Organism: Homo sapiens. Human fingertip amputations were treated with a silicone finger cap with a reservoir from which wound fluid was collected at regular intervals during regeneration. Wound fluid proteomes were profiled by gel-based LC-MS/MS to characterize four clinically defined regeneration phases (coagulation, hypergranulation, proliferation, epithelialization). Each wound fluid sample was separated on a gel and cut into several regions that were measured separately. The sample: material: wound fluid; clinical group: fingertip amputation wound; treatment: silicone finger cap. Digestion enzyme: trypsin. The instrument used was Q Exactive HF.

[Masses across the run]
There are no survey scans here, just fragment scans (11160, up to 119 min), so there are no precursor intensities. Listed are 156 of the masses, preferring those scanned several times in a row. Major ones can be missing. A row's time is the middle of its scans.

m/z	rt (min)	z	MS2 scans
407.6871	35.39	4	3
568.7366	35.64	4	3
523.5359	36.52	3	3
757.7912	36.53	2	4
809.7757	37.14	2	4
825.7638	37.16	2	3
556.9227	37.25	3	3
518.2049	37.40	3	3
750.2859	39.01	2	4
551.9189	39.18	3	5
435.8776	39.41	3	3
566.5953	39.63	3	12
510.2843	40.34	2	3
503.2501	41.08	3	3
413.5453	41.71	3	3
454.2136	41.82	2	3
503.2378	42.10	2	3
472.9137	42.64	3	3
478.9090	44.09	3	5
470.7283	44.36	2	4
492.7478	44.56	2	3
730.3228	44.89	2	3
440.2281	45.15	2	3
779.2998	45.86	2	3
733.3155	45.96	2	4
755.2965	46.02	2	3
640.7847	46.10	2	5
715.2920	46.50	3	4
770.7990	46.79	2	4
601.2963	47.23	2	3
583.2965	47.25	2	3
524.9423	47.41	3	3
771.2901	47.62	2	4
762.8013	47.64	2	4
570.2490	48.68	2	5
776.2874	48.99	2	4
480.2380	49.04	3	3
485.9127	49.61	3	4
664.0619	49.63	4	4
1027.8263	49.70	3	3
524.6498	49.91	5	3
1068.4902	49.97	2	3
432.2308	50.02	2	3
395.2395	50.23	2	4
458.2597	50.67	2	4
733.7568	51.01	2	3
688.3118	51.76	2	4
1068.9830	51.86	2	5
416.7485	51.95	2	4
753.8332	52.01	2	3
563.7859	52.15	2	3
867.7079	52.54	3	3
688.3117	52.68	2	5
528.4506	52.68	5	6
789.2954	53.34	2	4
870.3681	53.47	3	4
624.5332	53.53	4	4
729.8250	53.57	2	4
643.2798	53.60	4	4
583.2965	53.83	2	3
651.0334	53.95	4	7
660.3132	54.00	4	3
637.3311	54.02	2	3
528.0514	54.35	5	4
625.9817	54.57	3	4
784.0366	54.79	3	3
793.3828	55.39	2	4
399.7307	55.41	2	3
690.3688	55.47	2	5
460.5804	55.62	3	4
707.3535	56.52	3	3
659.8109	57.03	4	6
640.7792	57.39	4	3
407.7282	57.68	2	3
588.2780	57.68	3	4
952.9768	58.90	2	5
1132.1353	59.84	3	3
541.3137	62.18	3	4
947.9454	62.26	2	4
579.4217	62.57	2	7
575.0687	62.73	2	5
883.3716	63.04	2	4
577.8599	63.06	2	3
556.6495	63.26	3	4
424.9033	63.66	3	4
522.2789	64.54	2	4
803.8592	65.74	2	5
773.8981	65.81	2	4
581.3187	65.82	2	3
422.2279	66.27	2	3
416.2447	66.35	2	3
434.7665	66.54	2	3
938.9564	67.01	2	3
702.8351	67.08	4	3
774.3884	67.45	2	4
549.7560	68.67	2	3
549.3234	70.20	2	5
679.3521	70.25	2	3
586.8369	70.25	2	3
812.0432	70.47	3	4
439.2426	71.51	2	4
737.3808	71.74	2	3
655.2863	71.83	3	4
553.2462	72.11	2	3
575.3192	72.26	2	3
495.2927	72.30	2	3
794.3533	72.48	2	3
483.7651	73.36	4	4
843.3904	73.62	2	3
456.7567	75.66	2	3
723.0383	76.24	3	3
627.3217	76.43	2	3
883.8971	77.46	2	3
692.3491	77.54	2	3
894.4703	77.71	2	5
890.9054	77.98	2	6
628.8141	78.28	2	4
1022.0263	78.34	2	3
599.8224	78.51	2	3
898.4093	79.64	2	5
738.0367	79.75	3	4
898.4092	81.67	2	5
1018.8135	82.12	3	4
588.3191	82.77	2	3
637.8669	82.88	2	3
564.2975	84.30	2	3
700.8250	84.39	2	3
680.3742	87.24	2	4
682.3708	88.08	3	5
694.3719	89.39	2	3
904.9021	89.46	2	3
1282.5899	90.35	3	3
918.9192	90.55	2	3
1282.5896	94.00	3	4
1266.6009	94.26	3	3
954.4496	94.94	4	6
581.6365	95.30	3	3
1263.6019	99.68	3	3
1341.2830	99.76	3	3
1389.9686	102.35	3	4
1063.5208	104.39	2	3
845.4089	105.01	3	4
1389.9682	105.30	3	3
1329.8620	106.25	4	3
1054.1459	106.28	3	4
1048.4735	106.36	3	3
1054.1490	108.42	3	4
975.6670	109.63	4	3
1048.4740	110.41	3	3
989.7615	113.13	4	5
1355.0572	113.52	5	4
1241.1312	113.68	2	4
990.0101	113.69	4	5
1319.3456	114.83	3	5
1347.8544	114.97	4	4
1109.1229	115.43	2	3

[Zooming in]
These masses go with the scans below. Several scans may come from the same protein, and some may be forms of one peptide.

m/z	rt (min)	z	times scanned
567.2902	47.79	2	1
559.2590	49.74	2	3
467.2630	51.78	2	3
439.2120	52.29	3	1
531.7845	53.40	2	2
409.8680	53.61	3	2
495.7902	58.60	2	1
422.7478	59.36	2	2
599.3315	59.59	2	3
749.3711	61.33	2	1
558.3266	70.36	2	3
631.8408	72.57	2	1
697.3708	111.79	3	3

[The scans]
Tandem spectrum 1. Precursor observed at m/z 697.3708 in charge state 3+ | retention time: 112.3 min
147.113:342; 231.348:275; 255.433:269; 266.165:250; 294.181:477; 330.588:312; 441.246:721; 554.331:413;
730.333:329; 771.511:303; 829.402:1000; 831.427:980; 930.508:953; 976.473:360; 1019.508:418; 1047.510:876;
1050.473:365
Identified fragments:
147.11: y1+ +K
294.18: y2+ +F
441.25: y3+ +F
554.33: y4+ +I
831.43: y6+ +NY
930.51: y7+ +V
730.33: b6+
829.40: b7+ +V
976.47: b8+ +F
1047.51: b9+ +A
1019.51: a9+
Interpretation: ELDRDTVFALVNYIFFK
Assignment confidence: very high, 99%

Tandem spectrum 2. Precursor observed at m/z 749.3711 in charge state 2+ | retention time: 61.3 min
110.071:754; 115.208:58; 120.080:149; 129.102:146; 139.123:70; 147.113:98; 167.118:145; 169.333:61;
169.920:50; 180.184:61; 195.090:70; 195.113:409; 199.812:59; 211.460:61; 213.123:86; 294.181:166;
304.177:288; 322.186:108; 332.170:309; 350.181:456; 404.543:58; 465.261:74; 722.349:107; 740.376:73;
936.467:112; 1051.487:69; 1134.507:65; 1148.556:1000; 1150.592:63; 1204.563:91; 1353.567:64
Identified fragments:
147.11: y1+ +K
294.18: y2+ +F
722.35: y6+
936.47: y8+ +TL
1148.56: y10+ +PD
213.12: b2+ +(+42.01)-LG
350.18: b3+ +H
1204.56: b11+
129.10: y1-H2O+
195.11: b2-H2O+
332.17: b3-H2O+
322.19: a3+
110.07: imm. H
120.08: imm. F
Interpretation: (+42.01)-LGHPDTLNQGEFK
Assignment confidence: high, 85%

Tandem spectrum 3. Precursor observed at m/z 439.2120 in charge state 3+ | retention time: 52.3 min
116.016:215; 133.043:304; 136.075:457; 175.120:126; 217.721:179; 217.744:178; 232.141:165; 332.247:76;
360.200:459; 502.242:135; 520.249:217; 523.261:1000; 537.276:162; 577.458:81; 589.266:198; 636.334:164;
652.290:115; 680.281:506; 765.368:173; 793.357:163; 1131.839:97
Identified fragments:
175.12: y1+ +R
232.14: y2+ +G
360.20: y3+ +Q
523.26: y4+ +Y
636.33: y5+ +I
520.25: b4+
680.28: b5+ +C(+57.02)
793.36: b6+ +I
502.24: b4-H2O+
652.29: a5+
765.37: a6+
133.04: imm. C(cam)
136.08: imm. Y
Interpretation: (+42.01)-RYGTC(+57.02)IYQGR
Assignment confidence: high, 85%

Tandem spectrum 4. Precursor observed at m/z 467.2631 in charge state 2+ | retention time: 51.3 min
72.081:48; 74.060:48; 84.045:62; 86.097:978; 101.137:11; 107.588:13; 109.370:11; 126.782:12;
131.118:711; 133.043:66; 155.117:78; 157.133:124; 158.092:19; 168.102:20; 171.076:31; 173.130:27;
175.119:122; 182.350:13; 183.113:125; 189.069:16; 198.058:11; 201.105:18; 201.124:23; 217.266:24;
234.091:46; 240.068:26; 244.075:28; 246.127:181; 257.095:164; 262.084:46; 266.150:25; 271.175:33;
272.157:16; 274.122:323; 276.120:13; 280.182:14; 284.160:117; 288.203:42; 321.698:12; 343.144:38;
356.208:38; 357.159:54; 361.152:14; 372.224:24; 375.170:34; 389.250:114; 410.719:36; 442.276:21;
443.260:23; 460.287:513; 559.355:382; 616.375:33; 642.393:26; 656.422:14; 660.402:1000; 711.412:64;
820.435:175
Identified fragments:
175.12: y1+ +R
288.20: y2+ +L
389.25: y3+ +T
460.29: y4+ +A
559.36: y5+ +V
280.18: y5++
660.40: y6+ +T
820.44: y7+ +C(+57.02)
410.72: y7++
274.12: b2+ +LC(+57.02)
375.17: b3+ +T
158.09: y1-NH3+
271.18: y2-NH3+
372.22: y3-NH3+
442.28: y4-H2O+
443.26: y4-NH3+
642.39: y6-H2O+
321.70: y6-H2O++
357.16: b3-H2O+
246.13: a2+
173.13: internal TV-CO
183.11: internal TV-H2O
201.12: internal TV
234.09: internal C(+57.02)T-CO
244.08: internal C(+57.02)T-H2O
262.08: internal C(+57.02)T
272.16: internal TVA
343.14: internal C(+57.02)TV-H2O
361.15: internal C(+57.02)TV
72.08: imm. V
74.06: imm. T
86.10: imm. L/I
133.04: imm. C(cam)
Interpretation: LC(+57.02)TVATLR
Assignment confidence: very high, 99%

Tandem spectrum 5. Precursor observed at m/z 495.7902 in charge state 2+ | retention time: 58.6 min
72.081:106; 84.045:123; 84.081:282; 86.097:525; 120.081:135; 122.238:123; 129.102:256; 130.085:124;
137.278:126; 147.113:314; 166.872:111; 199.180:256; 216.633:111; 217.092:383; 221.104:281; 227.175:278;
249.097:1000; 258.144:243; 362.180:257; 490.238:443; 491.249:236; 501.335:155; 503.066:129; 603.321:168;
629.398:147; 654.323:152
Identified fragments:
147.11: y1+ +K
501.34: y4+ +ILQ
629.40: y5+ +Q
362.18: b2+ +(+42.01)-YR
490.24: b3+ +Q
603.32: b4+ +I
129.10: y1-H2O+
130.09: y1-NH3+
258.14: y2-NH3+
84.05: imm. Q-NH3
84.08: imm. K-NH3
86.10: imm. L/I
Interpretation: (+42.01)-YRQILQK
Assignment confidence: high, 90%

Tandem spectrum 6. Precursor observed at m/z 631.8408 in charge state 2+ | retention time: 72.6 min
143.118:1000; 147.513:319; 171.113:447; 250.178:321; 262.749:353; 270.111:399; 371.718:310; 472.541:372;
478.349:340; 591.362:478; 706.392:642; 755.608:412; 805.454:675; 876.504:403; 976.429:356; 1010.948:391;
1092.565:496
Identified fragments:
591.36: y5+
706.39: y6+ +D
805.45: y7+ +V
876.50: y8+ +A
1092.57: y10+ +DT
171.11: b2+ +AV
143.12: a2+
Interpretation: AVDTAVDGVFIR
Assignment confidence: high, 90%

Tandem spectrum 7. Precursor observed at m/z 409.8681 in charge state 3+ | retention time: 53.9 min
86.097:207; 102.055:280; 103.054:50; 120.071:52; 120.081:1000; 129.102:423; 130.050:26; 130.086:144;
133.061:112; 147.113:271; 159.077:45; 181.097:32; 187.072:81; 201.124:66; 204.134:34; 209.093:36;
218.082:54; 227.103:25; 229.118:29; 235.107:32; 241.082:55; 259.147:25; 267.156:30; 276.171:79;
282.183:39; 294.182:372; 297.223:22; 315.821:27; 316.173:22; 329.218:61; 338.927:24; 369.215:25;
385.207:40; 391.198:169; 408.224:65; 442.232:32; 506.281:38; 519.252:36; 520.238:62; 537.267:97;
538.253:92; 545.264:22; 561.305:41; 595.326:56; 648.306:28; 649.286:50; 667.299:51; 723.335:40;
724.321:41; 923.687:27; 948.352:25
Identified fragments:
147.11: y1+ +K
294.18: y2+ +F
538.25: y4+ +EN(+0.98)
667.30: y5+ +E
724.32: y6+ +G
276.17: b2+ +FK
391.20: b3+ +D
561.31: b5+ +LG
129.10: y1-H2O+
130.09: y1-NH3+
520.24: y4-H2O+
649.29: y5-H2O+
259.15: b2-NH3+
159.08: internal GE-CO
187.07: internal GE
201.12: internal DL-CO
229.12: internal DL
86.10: imm. L/I
102.06: imm. E
120.08: imm. F
Interpretation: FKDLGEEN(+0.98)FK
Assignment confidence: high, 85%

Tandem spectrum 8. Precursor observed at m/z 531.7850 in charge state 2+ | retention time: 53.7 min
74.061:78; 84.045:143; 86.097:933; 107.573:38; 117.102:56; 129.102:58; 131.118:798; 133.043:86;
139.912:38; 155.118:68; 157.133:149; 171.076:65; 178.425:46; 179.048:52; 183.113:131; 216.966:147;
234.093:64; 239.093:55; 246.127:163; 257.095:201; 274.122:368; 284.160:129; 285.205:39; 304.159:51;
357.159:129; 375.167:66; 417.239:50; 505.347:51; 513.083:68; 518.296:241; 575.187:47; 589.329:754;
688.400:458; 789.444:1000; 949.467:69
Compared with scan 4, the neutral mass is about 129.04 Da heavier. Shared peaks include scan 4's b2+ and b3+. Shifted by that mass: scan 4's y1+ to 304.16 (y2+ here), y2+ to 417.24 (y3+ here), y3+ to 518.30 (y4+ here), y4+ to 589.33 (y5+ here), y5+ to 688.40 (y6+ here).
Identified fragments:
304.16: y2+ +RE
417.24: y3+ +L
518.30: y4+ +T
589.33: y5+ +A
688.40: y6+ +V
789.44: y7+ +T
949.47: y8+ +C(+57.02)
274.12: b2+ +LC(+57.02)
375.17: b3+ +T
357.16: b3-H2O+
246.13: a2+
74.06: imm. T
84.05: imm. E-H2O
86.10: imm. L/I
133.04: imm. C(cam)
Interpretation: LC(+57.02)TVATLRE
Assignment confidence: very high, 99%

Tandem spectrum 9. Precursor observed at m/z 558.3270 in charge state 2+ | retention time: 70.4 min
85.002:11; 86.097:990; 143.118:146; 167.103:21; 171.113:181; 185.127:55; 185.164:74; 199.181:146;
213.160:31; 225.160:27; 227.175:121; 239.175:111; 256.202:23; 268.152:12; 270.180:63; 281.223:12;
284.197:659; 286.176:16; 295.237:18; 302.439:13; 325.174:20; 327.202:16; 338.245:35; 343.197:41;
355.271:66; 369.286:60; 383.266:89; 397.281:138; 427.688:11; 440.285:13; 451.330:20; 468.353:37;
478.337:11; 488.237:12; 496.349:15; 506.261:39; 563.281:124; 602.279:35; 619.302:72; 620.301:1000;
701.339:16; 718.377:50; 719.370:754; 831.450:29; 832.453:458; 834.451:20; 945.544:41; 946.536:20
Identified fragments:
620.30: y6+
719.37: y7+ +V
832.45: y8+ +I
185.13: b2+ +AL
284.20: b3+ +V
397.28: b4+ +I
496.35: b5+ +V
478.34: b5-H2O+
256.20: a3+
369.29: a4+
468.35: a5+
185.16: internal LV-CO
213.16: internal LV
86.10: imm. L/I
Interpretation: ALVIVMGKEGV
Assignment confidence: low, 50%

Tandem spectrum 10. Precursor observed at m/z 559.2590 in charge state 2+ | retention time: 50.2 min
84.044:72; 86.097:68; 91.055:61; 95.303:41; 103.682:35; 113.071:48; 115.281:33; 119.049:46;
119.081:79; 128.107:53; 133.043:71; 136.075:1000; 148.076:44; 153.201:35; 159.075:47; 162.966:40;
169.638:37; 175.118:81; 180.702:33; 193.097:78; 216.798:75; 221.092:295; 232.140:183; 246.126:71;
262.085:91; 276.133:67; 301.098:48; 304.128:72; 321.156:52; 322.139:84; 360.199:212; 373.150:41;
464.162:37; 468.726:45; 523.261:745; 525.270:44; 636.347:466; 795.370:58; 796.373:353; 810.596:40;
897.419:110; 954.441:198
Against scan 3, the neutral mass is about 198.11 Da lighter. Shared peaks include that scan's y1+, y2+, y3+, y4+ and y5+. Moved by the same mass: that scan's b4+ to 322.14 (b3+ here).
Identified fragments:
175.12: y1+ +R
232.14: y2+ +G
360.20: y3+ +Q
523.26: y4+ +Y
636.35: y5+ +I
796.37: y6+ +C(+57.02)
897.42: y7+ +T
954.44: y8+ +G
221.09: b2+ +YG
322.14: b3+ +T
468.73: y8-H2O++
304.13: b3-H2O+
464.16: b4-H2O+
193.10: a2+
159.08: internal GT
262.09: internal TC(+57.02)
84.04: imm. Q-NH3
86.10: imm. L/I
133.04: imm. C(cam)
136.08: imm. Y
Interpretation: YGTC(+57.02)IYQGR
Assignment confidence: very high, 99%

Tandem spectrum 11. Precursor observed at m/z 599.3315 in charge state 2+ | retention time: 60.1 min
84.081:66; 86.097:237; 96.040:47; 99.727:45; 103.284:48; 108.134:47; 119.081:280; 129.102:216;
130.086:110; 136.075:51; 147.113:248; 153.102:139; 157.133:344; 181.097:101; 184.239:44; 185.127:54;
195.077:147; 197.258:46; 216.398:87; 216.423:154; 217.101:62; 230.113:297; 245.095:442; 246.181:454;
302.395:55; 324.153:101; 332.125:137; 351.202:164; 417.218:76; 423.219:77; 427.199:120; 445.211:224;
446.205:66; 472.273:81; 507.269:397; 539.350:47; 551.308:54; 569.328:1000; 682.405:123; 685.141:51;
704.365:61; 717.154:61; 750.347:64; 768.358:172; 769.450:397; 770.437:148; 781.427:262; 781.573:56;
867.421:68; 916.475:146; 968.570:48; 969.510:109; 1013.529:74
Identified fragments:
147.11: y1+ +K
246.18: y2+ +V
472.27: y4+ +PE
569.33: y5+ +P
682.41: y6+ +I
769.45: y7+ +S
916.48: y8+ +M(+15.99)
1013.53: y9+ +P
507.27: y9++
185.13: b2+ +AI
129.10: y1-H2O+
130.09: y1-NH3+
551.31: y5-H2O+
157.13: a2+
217.10: internal PM(+15.99)-CO
245.10: internal PM(+15.99)
324.15: internal PPE
332.13: internal PM(+15.99)S
423.22: internal PPEV
445.21: internal IPM(+15.99)S
84.08: imm. K-NH3
86.10: imm. L/I
Interpretation: AIPM(+15.99)SIPPEVK
Assignment confidence: very high, 99%

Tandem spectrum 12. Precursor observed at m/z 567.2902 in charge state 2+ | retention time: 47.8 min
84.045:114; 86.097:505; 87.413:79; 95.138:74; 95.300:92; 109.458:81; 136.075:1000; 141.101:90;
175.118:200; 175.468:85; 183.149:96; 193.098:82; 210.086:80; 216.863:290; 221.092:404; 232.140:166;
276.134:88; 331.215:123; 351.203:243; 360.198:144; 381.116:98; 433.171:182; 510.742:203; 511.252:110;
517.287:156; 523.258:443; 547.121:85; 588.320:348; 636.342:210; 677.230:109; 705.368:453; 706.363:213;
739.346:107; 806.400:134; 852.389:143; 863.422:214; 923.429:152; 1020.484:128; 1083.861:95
Identified fragments:
175.12: y1+ +R
331.22: y2+ +R
517.29: y4+ +GE
588.32: y5+ +A
351.20: y6++ +I
852.39: y7+ +C(+47.98)
923.43: y8+ +A
1020.48: y9+ +P
510.74: y9++
433.17: b4+
183.15: a2+
84.05: imm. E-H2O
86.10: imm. L/I
Interpretation: IPAC(+47.98)IAGERR
Assignment confidence: high, 90%

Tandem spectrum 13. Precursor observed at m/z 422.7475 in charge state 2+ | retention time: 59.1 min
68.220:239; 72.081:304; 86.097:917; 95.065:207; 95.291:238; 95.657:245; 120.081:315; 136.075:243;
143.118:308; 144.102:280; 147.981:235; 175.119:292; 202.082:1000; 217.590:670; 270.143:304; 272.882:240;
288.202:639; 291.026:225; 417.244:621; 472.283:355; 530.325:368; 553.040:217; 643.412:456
Identified fragments:
175.12: y1+ +R
288.20: y2+ +I
417.24: y3+ +E
530.33: y4+ +L
643.41: y5+ +L
202.08: b2+ +SN
86.10: imm. L/I
Interpretation: SNLLEIR
Assignment confidence: moderate, 75%
Other contenders: SNLELLR (very low, 20%)

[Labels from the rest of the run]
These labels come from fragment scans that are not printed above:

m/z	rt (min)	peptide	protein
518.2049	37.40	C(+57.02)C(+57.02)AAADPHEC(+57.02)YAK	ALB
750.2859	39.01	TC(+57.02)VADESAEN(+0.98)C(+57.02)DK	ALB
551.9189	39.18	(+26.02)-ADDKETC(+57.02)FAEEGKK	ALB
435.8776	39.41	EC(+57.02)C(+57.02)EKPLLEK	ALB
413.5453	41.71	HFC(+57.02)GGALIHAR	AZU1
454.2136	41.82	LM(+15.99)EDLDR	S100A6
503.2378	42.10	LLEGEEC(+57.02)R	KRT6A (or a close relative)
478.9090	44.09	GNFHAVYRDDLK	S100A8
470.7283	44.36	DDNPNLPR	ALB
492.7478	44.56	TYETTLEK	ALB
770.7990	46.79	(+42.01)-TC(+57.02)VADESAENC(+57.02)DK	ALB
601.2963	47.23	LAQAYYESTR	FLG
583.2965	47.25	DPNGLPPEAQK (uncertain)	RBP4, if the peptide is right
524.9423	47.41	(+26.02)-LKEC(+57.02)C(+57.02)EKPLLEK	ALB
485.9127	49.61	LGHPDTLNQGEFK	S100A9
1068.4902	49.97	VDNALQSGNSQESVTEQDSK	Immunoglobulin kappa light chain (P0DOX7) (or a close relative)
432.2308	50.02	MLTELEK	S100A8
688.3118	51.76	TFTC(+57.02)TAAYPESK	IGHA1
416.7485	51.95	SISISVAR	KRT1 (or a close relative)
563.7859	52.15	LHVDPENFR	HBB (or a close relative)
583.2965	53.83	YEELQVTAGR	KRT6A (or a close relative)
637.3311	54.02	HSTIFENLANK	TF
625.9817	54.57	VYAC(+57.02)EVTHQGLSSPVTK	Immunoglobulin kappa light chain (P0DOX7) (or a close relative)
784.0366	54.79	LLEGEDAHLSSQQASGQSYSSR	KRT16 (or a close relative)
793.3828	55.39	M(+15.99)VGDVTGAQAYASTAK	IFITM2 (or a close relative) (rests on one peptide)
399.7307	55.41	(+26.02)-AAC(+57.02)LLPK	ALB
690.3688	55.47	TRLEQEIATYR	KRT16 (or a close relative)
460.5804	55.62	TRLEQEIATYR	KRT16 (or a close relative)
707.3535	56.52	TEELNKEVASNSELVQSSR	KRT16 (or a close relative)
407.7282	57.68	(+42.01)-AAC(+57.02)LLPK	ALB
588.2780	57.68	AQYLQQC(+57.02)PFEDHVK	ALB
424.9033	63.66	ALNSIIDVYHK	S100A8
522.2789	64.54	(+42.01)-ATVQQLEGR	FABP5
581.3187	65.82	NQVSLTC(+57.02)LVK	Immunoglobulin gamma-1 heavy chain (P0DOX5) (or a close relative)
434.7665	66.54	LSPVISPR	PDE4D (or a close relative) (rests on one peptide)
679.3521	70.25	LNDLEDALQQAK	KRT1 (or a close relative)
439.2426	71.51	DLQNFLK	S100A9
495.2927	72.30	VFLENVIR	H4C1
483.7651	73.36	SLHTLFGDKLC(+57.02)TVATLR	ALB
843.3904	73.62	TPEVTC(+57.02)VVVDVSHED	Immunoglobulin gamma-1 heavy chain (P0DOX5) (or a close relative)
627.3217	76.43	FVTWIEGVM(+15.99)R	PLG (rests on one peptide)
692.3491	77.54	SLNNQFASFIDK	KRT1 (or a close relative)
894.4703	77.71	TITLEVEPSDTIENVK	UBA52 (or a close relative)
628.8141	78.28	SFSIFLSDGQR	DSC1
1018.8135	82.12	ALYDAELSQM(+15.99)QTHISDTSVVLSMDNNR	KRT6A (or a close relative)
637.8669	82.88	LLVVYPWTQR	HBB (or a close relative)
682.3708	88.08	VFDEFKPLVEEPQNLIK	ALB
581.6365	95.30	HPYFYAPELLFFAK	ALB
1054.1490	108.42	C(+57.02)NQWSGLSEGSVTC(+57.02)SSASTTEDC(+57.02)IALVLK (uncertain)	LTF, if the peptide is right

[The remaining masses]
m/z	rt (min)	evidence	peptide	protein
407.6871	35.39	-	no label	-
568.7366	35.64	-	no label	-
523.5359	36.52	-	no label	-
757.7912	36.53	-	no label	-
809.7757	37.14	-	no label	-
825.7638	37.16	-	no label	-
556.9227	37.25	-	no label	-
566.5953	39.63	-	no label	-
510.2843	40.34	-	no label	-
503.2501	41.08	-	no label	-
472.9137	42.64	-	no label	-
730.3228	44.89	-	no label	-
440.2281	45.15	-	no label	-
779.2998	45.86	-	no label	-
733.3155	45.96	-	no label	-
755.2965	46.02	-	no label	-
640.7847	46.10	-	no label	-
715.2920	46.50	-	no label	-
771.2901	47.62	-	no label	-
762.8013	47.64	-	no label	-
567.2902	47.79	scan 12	IPAC(+47.98)IAGERR	DEFA3 (or a close relative)
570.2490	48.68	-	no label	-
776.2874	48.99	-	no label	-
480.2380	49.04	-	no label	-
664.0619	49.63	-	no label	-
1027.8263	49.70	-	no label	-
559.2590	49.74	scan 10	YGTC(+57.02)IYQGR	DEFA3 (or a close relative)
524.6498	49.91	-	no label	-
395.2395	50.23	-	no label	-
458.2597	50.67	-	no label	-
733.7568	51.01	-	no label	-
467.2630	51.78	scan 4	LC(+57.02)TVATLR	ALB
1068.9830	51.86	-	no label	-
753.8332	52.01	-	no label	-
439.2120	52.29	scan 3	(+42.01)-RYGTC(+57.02)IYQGR	DEFA3 (or a close relative)
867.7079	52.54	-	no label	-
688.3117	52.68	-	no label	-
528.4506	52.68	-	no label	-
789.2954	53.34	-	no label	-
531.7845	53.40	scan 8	LC(+57.02)TVATLRE	ALB
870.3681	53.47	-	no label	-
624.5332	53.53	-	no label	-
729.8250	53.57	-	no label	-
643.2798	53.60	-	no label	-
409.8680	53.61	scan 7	FKDLGEEN(+0.98)FK	ALB
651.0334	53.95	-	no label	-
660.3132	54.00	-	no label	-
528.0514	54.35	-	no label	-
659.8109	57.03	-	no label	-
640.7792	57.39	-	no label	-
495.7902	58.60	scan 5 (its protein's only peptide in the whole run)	(+42.01)-YRQILQK	ZNFX1 (rests on one peptide)
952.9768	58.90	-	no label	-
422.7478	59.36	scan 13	SNLLEIR (uncertain)	DSG1 (or a close relative), if the peptide is right
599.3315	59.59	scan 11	AIPM(+15.99)SIPPEVK	SERPINA1
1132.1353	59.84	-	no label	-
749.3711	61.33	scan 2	(+42.01)-LGHPDTLNQGEFK	S100A9
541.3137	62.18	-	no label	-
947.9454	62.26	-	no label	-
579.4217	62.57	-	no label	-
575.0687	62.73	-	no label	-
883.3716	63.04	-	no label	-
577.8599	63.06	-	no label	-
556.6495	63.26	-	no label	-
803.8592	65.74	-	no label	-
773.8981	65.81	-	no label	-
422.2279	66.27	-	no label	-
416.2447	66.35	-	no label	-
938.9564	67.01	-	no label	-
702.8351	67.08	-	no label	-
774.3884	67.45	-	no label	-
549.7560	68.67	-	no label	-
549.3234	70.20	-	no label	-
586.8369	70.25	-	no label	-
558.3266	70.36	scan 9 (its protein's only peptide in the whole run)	ALVIVMGKEGV (only a guess)	PFN2, if the peptide is right (rests on one peptide)
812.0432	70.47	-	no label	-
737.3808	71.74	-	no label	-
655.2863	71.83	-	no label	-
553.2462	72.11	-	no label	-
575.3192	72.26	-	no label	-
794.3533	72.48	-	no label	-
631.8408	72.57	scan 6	AVDTAVDGVFIR	ITIH1
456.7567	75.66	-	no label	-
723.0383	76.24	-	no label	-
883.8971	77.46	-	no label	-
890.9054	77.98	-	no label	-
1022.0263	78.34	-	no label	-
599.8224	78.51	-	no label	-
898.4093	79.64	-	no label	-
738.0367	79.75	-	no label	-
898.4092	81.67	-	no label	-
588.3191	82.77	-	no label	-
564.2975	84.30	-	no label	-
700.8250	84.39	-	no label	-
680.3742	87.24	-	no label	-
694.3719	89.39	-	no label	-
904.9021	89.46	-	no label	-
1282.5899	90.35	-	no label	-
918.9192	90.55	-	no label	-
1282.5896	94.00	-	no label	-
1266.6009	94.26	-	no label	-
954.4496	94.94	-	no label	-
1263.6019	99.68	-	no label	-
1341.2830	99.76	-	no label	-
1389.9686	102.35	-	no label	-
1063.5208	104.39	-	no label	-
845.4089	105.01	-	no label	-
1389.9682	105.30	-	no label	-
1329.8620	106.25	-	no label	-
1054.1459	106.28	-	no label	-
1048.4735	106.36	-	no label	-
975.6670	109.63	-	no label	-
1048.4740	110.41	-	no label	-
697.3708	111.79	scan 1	ELDRDTVFALVNYIFFK	SERPINA1
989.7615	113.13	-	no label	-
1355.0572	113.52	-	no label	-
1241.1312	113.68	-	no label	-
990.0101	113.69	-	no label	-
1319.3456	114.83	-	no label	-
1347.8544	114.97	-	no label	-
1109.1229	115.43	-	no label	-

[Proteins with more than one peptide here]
- Scans 1 and 11: 2 peptides of Alpha-1-antitrypsin (SERPINA1, P01009). These scans cover residues 199-215 and 379-389 of its 418 residues.
- Scans 3, 10 and 12: 3 peptides of Neutrophil defensin 3 (DEFA3, P59666). These scans cover residues 70-88 of its 94 residues. Each could also come from a close relative.
- Scans 4, 7 and 8: 3 peptides of Albumin (ALB, P02768). These scans cover residues 35-44 and 98-106 of its 609 residues.